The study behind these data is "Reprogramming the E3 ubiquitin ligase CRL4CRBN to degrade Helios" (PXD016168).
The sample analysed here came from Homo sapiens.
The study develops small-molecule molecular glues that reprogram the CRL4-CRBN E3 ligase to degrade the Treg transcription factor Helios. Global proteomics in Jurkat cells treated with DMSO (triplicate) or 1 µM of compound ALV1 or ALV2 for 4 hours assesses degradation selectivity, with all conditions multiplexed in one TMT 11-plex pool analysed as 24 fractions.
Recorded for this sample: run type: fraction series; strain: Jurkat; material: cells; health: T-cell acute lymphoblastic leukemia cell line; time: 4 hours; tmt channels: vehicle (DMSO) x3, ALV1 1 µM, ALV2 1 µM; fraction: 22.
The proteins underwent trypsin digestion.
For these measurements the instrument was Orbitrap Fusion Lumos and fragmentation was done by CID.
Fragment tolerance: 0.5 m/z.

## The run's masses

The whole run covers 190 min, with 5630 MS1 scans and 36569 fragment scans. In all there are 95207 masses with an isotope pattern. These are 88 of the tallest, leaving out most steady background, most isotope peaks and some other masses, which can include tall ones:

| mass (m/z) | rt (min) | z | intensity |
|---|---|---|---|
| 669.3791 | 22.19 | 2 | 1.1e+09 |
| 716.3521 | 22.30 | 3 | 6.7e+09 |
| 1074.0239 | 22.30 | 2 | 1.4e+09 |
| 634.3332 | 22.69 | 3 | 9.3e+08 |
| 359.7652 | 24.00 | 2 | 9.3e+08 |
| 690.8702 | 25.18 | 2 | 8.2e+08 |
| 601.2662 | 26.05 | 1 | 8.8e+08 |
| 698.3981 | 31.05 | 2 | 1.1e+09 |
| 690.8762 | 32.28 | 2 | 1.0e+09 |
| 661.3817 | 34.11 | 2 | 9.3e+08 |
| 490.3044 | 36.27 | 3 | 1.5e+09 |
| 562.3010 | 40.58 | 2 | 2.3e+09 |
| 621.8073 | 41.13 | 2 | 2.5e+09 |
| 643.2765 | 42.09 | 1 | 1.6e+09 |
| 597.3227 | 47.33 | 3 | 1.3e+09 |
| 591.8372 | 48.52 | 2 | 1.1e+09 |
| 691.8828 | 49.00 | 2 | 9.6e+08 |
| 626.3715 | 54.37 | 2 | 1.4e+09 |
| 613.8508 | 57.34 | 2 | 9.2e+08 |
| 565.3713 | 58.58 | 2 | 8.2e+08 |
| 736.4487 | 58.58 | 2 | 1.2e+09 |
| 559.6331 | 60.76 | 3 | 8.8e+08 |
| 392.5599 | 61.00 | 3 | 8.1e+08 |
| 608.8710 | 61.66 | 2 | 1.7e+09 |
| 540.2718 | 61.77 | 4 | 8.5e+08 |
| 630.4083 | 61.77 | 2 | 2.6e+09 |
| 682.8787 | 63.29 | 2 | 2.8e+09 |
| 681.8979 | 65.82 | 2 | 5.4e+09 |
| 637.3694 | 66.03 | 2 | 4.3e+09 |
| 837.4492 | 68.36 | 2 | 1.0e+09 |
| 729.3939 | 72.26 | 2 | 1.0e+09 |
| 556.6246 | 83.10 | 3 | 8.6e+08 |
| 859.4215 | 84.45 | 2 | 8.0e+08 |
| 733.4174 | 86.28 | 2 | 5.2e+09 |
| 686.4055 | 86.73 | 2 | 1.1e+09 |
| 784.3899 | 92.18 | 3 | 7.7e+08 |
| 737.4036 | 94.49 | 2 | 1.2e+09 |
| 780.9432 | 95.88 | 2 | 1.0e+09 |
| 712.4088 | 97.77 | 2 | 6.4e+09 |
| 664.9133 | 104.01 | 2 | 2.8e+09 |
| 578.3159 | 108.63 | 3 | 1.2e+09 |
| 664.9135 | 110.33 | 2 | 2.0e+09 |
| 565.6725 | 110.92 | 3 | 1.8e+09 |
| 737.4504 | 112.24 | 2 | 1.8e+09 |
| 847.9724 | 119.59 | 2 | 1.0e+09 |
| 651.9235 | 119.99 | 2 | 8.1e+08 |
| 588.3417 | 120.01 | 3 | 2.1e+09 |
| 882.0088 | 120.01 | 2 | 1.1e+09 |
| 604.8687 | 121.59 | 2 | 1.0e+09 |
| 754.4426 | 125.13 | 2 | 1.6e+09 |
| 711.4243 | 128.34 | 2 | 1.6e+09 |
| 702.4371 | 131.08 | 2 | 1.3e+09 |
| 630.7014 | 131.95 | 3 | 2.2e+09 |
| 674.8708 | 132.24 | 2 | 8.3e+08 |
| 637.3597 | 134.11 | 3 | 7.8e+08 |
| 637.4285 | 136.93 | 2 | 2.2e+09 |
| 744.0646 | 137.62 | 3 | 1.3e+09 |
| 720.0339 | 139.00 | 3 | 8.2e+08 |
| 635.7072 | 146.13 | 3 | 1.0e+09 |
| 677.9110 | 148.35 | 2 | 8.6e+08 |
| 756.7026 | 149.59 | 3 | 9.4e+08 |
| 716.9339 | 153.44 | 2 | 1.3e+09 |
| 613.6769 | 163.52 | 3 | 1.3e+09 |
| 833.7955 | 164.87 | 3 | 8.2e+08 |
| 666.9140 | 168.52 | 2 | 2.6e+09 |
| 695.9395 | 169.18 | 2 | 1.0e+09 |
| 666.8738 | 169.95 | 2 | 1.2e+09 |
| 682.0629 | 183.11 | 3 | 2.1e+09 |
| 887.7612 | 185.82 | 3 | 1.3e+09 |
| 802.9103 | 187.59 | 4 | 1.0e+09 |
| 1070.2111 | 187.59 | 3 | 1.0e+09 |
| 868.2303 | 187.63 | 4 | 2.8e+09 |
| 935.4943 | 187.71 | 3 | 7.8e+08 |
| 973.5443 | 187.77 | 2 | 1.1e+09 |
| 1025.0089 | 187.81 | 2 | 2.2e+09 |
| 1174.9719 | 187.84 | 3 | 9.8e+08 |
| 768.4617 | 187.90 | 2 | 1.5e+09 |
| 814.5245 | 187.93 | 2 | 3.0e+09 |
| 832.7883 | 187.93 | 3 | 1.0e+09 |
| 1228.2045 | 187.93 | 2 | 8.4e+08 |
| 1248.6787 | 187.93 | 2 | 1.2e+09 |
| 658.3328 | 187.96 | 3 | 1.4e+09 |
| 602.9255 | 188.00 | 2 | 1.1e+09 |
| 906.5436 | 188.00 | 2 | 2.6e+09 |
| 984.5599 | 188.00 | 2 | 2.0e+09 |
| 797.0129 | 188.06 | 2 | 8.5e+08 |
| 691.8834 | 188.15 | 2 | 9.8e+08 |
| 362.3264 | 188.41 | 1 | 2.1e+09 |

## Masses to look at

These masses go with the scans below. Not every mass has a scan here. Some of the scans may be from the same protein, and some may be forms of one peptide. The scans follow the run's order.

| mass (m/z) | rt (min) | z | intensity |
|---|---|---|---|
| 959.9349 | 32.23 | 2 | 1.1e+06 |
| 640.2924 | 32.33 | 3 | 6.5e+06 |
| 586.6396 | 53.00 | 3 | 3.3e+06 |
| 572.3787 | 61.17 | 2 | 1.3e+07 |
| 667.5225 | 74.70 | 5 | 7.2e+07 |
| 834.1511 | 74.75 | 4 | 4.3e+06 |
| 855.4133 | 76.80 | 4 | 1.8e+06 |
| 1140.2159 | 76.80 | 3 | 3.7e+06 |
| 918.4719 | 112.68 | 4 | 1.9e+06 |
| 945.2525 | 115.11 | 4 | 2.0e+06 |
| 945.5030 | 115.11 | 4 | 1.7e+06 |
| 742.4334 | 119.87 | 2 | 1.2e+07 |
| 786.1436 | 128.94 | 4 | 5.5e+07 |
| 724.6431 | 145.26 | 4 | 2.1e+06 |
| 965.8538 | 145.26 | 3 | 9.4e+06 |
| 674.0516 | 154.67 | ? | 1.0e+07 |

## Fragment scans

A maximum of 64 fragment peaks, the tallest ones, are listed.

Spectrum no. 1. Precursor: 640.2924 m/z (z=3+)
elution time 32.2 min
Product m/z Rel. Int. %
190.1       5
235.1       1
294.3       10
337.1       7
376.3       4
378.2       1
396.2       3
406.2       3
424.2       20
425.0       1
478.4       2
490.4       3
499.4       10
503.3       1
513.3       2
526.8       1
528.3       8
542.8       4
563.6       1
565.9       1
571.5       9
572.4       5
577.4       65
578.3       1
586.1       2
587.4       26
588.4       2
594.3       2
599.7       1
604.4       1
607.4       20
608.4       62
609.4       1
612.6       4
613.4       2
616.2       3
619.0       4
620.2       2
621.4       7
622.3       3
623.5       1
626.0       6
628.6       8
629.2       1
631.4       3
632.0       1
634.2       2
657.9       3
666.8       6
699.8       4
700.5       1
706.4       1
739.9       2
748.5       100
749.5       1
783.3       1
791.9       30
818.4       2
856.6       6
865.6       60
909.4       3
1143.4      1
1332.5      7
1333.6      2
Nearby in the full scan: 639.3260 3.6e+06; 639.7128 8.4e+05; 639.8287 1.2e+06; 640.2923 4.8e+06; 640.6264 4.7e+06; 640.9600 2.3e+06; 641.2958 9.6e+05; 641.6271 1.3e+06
Ranking:
1) [+42.0106]-M[+15.9949]FSPGQEEHC[+57.0215]APNK[+229.1629]: high, 99%
Protein: E3 ubiquitin-protein ligase pellino homolog 2 (PELI2, Q9HAT8)
Annotation: 376.3: y1+ | 490.4: y2+ | 587.4: y3+ | 294.3: y3++ | 607.4: y8++ | 699.8: y10++ | 748.5: y11++ | 499.4: y11+++ | 791.9: y12++ | 528.3: y12+++ | 865.6: y13++ | 577.4: y13+++ | 190.1: b1+ | 337.1: b2+ | 424.2: b3+ | 631.4: b10++ | 1332.5: b11+ | 666.8: b11++ | 856.6: y13-H2O++ | 571.5: y13-H2O+++ | 406.2: b3-H2O+ | 657.9: b11-H2O++ | 396.2: a3+ | 425.0: b3+ isotope | 588.4: y3+ isotope | 1333.6: b11+ isotope

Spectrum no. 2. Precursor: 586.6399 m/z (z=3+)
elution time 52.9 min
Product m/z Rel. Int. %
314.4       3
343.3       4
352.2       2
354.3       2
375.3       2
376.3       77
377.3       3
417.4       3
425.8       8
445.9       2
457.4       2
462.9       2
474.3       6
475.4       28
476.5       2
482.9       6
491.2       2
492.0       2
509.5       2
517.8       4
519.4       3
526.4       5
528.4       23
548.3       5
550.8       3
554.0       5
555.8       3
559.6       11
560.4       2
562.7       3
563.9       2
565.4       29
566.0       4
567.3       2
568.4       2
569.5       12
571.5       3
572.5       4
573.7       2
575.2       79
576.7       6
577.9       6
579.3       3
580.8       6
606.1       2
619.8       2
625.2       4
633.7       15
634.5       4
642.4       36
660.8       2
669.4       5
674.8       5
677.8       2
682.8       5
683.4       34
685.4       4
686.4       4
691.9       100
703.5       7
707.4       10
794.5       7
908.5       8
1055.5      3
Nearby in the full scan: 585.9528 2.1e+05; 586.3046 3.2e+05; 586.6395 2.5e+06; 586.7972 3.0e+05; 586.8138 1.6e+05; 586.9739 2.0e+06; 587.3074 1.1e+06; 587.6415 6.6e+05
Ranking:
1) [+229.1629]-YWQSNM[+15.9949]NNVK[+229.1629]: high, 99%
Protein: pre-mRNA 3' end processing protein WDR33 (WDR33, Q9C0J8)
Annotation: 376.3: y1+ | 475.4: y2+ | 703.5: y4+ | 425.8: y5++ | 482.9: y6++ | 526.4: y7++ | 683.4: y9++ | 579.3: b2+ | 707.4: b3+ | 794.5: b4+ | 908.5: b5+ | 1055.5: b6+ | 528.4: b6++ | 642.4: b8++ | 691.9: b9++ | 457.4: y2-H2O+ | 377.3: y1+ isotope | 476.5: y2+ isotope

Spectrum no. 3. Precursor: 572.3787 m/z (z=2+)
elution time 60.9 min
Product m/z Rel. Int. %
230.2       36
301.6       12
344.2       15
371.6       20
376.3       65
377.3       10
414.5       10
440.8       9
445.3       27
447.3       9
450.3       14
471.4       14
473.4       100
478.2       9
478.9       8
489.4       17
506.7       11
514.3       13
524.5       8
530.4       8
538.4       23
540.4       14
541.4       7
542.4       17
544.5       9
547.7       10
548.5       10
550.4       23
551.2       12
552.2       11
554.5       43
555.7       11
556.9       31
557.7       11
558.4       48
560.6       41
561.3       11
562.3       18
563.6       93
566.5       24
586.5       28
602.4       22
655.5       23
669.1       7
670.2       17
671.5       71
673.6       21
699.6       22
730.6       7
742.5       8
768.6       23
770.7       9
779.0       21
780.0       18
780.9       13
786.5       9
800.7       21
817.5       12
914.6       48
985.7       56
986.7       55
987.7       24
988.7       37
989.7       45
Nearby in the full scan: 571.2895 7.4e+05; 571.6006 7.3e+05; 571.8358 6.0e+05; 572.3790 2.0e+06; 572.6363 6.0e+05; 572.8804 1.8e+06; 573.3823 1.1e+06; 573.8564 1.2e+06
Ranking:
1) [+229.1629]-ALGSLPK[+229.1629]: medium, 75%
2) [+229.1629]-SGAILPK[+229.1629]: very low, 20%
Protein: Enoyl-CoA delta isomerase 2 (ECI2, O75521), if the peptide is right
Annotation for the first candidate: 376.3: y1+ | 473.4: y2+ | 586.5: y3+ | 673.6: y4+ | 730.6: y5+ | 414.5: b2+ | 471.4: b3+ | 558.4: b4+ | 671.5: b5+ | 768.6: b6+ | 655.5: y4-H2O+ | 540.4: b4-H2O+ | 530.4: a4+ | 563.6: precursor-H2O++ | 377.3: y1+ isotope

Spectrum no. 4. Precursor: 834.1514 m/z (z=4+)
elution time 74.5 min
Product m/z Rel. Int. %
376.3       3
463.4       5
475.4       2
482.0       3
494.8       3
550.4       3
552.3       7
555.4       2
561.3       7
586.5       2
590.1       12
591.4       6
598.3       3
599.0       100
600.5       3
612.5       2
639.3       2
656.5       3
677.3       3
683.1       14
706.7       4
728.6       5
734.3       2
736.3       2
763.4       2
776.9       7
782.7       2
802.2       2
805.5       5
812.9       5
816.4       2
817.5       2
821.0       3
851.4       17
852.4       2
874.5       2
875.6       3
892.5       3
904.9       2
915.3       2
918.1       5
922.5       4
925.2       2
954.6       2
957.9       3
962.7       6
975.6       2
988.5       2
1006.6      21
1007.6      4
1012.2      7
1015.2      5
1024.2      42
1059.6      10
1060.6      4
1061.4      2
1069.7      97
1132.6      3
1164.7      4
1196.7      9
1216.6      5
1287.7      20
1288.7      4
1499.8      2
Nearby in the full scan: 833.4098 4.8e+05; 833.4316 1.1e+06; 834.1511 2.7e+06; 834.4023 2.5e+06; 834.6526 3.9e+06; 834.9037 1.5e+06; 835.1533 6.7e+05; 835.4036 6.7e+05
Ranking:
1) [+229.1629]-DSEPFSNPLAPDGHDVDDPHSFHQSK[+229.1629]: high, 99%
Protein: Protein Red (IK, Q13123)
Annotation: 376.3: y1+ | 463.4: y2+ | 591.4: y3+ | 728.6: y4+ | 875.6: y5+ | 962.7: y6+ | 482.0: y6++ | 550.4: y7++ | 1196.7: y8+ | 599.0: y8++ | 656.5: y9++ | 821.0: y12++ | 918.1: y14++ | 1024.2: y16++ | 683.1: y16+++ | 1059.6: y17++ | 1164.7: y19++ | 561.3: b3+ | 805.5: b5+ | 892.5: b6+ | 1006.6: b7+ | 1216.6: b9+ | 1287.7: b10+ | 1499.8: b12+ | 904.9: b15++ | 1012.2: b17++ | 1069.7: b18++ | 590.1: y8-H2O++ | 874.5: b6-H2O+ | 988.5: b7-H2O+ | 1007.6: b7+ isotope | 1288.7: b10+ isotope

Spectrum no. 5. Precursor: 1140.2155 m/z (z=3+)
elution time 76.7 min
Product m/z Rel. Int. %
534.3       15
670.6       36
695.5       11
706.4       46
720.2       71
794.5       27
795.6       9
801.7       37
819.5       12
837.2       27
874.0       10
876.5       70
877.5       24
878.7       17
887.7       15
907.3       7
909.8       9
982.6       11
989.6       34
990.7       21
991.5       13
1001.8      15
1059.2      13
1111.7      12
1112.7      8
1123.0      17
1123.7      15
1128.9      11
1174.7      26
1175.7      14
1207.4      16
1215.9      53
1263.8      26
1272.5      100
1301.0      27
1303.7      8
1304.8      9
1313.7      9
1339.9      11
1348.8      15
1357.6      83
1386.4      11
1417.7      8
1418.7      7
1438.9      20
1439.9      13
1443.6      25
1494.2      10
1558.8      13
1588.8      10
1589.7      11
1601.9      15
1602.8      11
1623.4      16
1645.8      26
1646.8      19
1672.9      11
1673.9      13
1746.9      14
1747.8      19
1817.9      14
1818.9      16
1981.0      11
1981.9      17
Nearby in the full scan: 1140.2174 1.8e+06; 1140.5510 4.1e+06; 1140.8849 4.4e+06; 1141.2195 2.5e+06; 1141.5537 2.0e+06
Ranking:
1) [+229.1629]-NHTLVSTEGGNVYATGGNNEGQLGLGDTEER: high, 99%
Protein: X-linked retinitis pigmentosa GTPase regulator (RPGR, Q92834)
Annotation: 534.3: y4+ | 706.4: y6+ | 819.5: y7+ | 876.5: y8+ | 989.6: y9+ | 1174.7: y11+ | 1303.7: y12+ | 1417.7: y13+ | 1588.8: y15+ | 1645.8: y16+ | 1746.9: y17+ | 874.0: y17++ | 1817.9: y18+ | 909.8: y18++ | 1981.0: y19+ | 695.5: b4+ | 794.5: b5+ | 982.6: b7+ | 1111.7: b8+ | 1339.9: b11+ | 670.6: b11++ | 1438.9: b12+ | 720.2: b12++ | 1601.9: b13+ | 801.7: b13++ | 1672.9: b14+ | 837.2: b14++ | 887.7: b15++ | 1001.8: b18++ | 1123.0: b20++ | 1215.9: b22++ | 1272.5: b23++ | 1301.0: b24++ | 1357.6: b25++ | 1443.6: b27++ | 1494.2: b28++ | 907.3: b16-H2O++ | 795.6: b5+ isotope | 877.5: y8+ isotope | 990.7: y9+ isotope | 1112.7: b8+ isotope | 1175.7: y11+ isotope | 1418.7: y13+ isotope | 1439.9: b12+ isotope | 1589.7: y15+ isotope | 1602.8: b13+ isotope | 1646.8: y16+ isotope | 1673.9: b14+ isotope | 1747.8: y17+ isotope | 1818.9: y18+ isotope | 1981.9: y19+ isotope

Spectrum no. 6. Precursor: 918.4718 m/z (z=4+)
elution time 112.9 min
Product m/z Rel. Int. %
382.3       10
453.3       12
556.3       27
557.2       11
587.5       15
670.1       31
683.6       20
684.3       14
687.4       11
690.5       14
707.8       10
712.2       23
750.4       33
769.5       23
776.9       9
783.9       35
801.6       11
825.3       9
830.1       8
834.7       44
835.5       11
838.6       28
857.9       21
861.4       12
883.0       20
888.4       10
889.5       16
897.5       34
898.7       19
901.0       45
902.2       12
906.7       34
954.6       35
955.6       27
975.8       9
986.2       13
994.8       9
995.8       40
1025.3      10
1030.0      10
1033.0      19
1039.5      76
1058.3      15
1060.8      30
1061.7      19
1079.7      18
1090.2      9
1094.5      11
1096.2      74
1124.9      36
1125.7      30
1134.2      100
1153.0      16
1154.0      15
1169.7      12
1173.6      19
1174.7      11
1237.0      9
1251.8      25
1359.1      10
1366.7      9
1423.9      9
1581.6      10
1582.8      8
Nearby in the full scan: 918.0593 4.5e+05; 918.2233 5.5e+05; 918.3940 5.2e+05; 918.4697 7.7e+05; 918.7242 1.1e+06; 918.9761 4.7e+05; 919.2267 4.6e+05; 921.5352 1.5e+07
Ranking:
1) [+229.1629]-GMQGPPHPHGIQGGPGSQGIQGPVSQGPLMGLNPR isolated at M+1: very low, 35%
2) [+229.1629]-GMQGPPHPHGIQGGPGSQGIQGPVSQ[+0.9840]GPLMGLNPR: very low, 25%
3) [+229.1629]-GMQ[+0.9840]GPPHPHGIQGGPGSQGIQGPVSQGPLMGLNPR: very low, 10%
Protein: pre-mRNA 3' end processing protein WDR33 (WDR33, Q9C0J8), if the peptide is right
Annotation for the first candidate: 556.3: y5+ | 687.4: y6+ | 897.5: y8+ | 954.6: y9+ | 1169.7: y11+ | 683.6: y13++ | 861.4: y17++ | 975.8: b18++ | 1060.8: b20++ | 1124.9: b21++ | 750.4: b21+++ | 1153.0: b22++ | 801.6: b23+++ | 834.7: b24+++ | 1359.1: b26++ | 670.1: b11++ or b19+++ | 557.2: y5+ isotope | 955.6: y9+ isotope

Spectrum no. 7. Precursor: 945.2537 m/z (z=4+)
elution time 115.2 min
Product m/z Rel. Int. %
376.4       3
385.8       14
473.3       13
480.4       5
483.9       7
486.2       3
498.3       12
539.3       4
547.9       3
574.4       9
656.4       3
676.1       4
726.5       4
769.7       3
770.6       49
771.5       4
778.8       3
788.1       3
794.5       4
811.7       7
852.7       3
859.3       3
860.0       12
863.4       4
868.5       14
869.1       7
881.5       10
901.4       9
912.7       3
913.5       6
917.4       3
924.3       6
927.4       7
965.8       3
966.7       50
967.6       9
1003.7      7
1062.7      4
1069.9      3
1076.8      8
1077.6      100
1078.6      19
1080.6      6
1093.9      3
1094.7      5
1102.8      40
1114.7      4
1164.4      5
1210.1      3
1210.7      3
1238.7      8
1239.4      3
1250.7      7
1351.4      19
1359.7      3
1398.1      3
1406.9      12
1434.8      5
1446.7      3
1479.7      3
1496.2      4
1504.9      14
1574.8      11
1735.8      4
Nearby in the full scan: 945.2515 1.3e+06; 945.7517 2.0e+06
Ranking:
1) [+229.1629]-ATNYDSPVPGQSQPNGQSVAVTGAQQPVPVTPK[+229.1629]: fairly high, 90%
Protein: Transcription factor E2F8 (E2F8, A0AVK6)
Annotation: 376.4: y1+ | 473.3: y2+ | 574.4: y3+ | 770.6: y5+ | 385.8: y5++ | 966.7: y7+ | 483.9: y7++ | 1094.7: y8+ | 547.9: y8++ | 676.1: y11++ | 726.5: y12++ | 811.7: y14++ | 1102.8: y20++ | 1210.1: y22++ | 1351.4: y25++ | 794.5: b5+ | 881.5: b6+ | 1077.6: b8+ | 1359.7: b11+ | 1446.7: b12+ | 1574.8: b13+ | 1114.7: b20++ | 1164.4: b21++ | 1406.9: b26++ | 1504.9: b28++ | 1076.8: y8-H2O+ | 498.3: b3-H2O+ | 863.4: b6-H2O+ | 771.5: y5+ isotope | 967.6: y7+ isotope | 1078.6: b8+ isotope

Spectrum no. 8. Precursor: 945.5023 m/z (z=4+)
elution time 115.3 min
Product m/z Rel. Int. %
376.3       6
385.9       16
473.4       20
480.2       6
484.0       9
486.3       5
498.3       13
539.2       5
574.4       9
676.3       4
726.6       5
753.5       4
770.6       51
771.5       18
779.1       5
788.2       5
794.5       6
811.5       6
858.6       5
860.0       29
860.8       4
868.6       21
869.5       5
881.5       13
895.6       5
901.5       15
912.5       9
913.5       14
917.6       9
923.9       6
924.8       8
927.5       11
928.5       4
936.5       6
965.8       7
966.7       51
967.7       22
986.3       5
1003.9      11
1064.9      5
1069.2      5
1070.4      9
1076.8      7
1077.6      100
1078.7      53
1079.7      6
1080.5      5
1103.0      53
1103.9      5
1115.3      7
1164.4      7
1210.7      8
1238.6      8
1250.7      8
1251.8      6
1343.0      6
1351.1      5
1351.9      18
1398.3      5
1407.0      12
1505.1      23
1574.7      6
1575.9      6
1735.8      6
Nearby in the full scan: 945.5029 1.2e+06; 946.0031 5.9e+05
Relative to scan 7, this peptide measures about 0.99 Da heavier. The peaks in common include scan 7's y5+, y5++, y7+, y7++, y12++, y14++, y20++ and y25++.
Ranking:
1) [+229.1629]-ATNYDSPVPGQSQPN[+0.9840]GQSVAVTGAQQPVPVTPK[+229.1629]: low, 55%
2) [+229.1629]-ATNYDSPVPGQSQPNGQSVAVTGAQQPVPVTPK[+229.1629] isolated at M+1: very low, 25%
Protein: Transcription factor E2F8 (E2F8, A0AVK6)
Annotation for the first candidate: 376.3: y1+ | 473.4: y2+ | 574.4: y3+ | 770.6: y5+ | 385.9: y5++ | 966.7: y7+ | 484.0: y7++ | 726.6: y12++ | 811.5: y14++ | 1103.0: y20++ | 1210.7: y22++ | 1351.9: y25++ | 794.5: b5+ | 881.5: b6+ | 1077.6: b8+ | 1574.7: b13+ | 1115.3: b20++ | 1505.1: b28++ | 753.5: y5-NH3+ | 895.6: y16-H2O++ | 498.3: b3-H2O+ | 913.5: b16-H2O++ | 1398.3: b26-H2O++ | 771.5: y5+ isotope | 967.7: y7+ isotope | 1078.7: b8+ isotope | 1575.9: b13+ isotope

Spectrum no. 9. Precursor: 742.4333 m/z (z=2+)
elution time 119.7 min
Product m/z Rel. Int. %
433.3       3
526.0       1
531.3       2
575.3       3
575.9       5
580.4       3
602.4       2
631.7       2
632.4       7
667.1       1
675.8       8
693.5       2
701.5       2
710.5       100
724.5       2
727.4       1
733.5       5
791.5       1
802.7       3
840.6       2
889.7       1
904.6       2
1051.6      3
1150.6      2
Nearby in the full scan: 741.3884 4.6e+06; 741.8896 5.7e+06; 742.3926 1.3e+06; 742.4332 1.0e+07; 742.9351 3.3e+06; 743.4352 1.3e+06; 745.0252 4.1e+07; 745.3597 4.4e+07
Ranking:
1) [+229.1629]-ATEM[+15.9949]LIFGK[+229.1629]: fairly high, 90%
Protein: Enoyl-CoA delta isomerase 2 (ECI2, O75521)
Annotation: 433.3: y2+ | 580.4: y3+ | 531.3: b3+ | 791.5: b5+ | 904.6: b6+ | 1051.6: b7+ | 733.5: precursor-H2O++

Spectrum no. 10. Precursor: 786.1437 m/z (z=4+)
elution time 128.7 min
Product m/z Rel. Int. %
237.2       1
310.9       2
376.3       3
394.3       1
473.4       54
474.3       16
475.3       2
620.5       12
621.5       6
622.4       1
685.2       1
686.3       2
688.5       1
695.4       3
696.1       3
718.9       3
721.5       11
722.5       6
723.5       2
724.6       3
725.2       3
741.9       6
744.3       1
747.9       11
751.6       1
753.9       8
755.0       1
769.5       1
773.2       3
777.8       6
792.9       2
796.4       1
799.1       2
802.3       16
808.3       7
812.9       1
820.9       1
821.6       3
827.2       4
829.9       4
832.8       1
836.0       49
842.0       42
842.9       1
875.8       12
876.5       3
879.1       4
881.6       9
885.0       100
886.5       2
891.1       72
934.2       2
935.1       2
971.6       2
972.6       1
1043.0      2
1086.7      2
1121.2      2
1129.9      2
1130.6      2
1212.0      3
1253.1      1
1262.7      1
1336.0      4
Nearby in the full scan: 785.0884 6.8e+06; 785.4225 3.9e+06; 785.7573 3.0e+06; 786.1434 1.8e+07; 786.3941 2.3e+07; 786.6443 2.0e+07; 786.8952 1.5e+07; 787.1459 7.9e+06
Ranking:
1) [+229.1629]-ATFHTPFSHLGQSPEGC[+57.0215]SSYTFPK[+229.1629]: high, 99%
Protein: Enoyl-CoA delta isomerase 2 (ECI2, O75521)
Annotation: 376.3: y1+ | 473.4: y2+ | 620.5: y3+ | 721.5: y4+ | 686.3: b4+ | 934.2: b15++ | 935.1: y15-H2O++ | 474.3: y2+ isotope | 621.5: y3+ isotope | 722.5: y4+ isotope

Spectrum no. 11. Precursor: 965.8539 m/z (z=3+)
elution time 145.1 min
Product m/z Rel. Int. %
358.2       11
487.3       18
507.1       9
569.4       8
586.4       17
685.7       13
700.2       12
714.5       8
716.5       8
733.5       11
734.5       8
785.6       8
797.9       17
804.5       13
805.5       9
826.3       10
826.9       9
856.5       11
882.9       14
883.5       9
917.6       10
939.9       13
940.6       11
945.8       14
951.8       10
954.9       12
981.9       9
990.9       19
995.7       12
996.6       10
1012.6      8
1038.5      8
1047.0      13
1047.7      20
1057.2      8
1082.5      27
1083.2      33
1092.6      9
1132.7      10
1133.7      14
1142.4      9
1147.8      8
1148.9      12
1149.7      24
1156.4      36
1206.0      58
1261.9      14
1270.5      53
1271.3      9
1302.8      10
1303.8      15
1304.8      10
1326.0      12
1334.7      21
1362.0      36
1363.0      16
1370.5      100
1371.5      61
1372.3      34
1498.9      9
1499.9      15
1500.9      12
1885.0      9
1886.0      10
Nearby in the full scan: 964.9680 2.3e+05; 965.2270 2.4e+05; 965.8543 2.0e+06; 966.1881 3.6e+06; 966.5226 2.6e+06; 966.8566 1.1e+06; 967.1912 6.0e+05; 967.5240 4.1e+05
Ranking:
1) [+229.1629]-QEINAARPQC[+57.0215]PVGLNTLAFPSINR: high, 99%
Protein: E3 ubiquitin-protein ligase pellino homolog 2 (PELI2, Q9HAT8)
Annotation: 586.4: y5+ | 733.5: y6+ | 804.5: y7+ | 917.6: y8+ | 1132.7: y10+ | 1302.8: y12+ | 1498.9: y14+ | 1148.9: y21++ | 358.2: b1+ | 487.3: b2+ | 714.5: b4+ | 785.6: b5+ | 856.5: b6+ | 1012.6: b7+ | 507.1: b7++ | 826.3: b13++ | 882.9: b14++ | 939.9: b15++ | 569.4: y5-NH3+ | 716.5: y6-NH3+ | 995.7: b7-NH3+ | 1092.6: b8-NH3+ | 1038.5: b17-NH3++ | 797.9: b12++ or y22-H2O+++ | 1047.0: b17++ or y19-H2O++ | 1082.5: b18++ or y20-H2O++

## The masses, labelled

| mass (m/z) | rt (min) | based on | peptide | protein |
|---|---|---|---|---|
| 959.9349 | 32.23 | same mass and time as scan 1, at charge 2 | [+42.0106]-M[+15.9949]FSPGQEEHC[+57.0215]APNK[+229.1629] | PELI2 |
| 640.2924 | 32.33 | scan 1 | [+42.0106]-M[+15.9949]FSPGQEEHC[+57.0215]APNK[+229.1629] | PELI2 |
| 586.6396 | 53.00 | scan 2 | [+229.1629]-YWQSNM[+15.9949]NNVK[+229.1629] | WDR33 |
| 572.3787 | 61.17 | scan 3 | [+229.1629]-ALGSLPK[+229.1629] (uncertain) | ECI2, if the peptide is right |
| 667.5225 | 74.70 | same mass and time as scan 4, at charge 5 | [+229.1629]-DSEPFSNPLAPDGHDVDDPHSFHQSK[+229.1629] | IK |
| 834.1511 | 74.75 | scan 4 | [+229.1629]-DSEPFSNPLAPDGHDVDDPHSFHQSK[+229.1629] | IK |
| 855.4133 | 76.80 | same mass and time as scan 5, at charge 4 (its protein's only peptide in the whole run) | [+229.1629]-NHTLVSTEGGNVYATGGNNEGQLGLGDTEER | RPGR (rests on one peptide) |
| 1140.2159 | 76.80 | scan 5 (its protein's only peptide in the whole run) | [+229.1629]-NHTLVSTEGGNVYATGGNNEGQLGLGDTEER | RPGR (rests on one peptide) |
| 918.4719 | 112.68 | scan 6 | [+229.1629]-GMQGPPHPHGIQGGPGSQGIQGPVSQGPLMGLNPR isolated at M+1 (only a guess) | WDR33, if the peptide is right |
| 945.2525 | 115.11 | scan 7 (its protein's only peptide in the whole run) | [+229.1629]-ATNYDSPVPGQSQPNGQSVAVTGAQQPVPVTPK[+229.1629] | E2F8 (rests on one peptide) |
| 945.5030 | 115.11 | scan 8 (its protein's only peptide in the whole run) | [+229.1629]-ATNYDSPVPGQSQPN[+0.9840]GQSVAVTGAQQPVPVTPK[+229.1629] (uncertain) | E2F8 (rests on one peptide) |
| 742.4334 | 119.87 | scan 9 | [+229.1629]-ATEM[+15.9949]LIFGK[+229.1629] | ECI2 |
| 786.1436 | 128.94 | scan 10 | [+229.1629]-ATFHTPFSHLGQSPEGC[+57.0215]SSYTFPK[+229.1629] | ECI2 |
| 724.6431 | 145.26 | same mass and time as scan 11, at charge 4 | [+229.1629]-QEINAARPQC[+57.0215]PVGLNTLAFPSINR | PELI2 |
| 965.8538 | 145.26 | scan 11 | [+229.1629]-QEINAARPQC[+57.0215]PVGLNTLAFPSINR | PELI2 |
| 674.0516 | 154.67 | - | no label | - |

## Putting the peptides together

- Scans 1 and 11: 2 peptides of E3 ubiquitin-protein ligase pellino homolog 2 (PELI2, Q9HAT8). These scans cover residues 1-14 and 275-298 of its 420 residues.
- Scans 9 and 10: 2 peptides of Enoyl-CoA delta isomerase 2 (ECI2, O75521). These scans cover residues 266-289 and 296-304 of its 394 residues. Scan 3 may belong here too.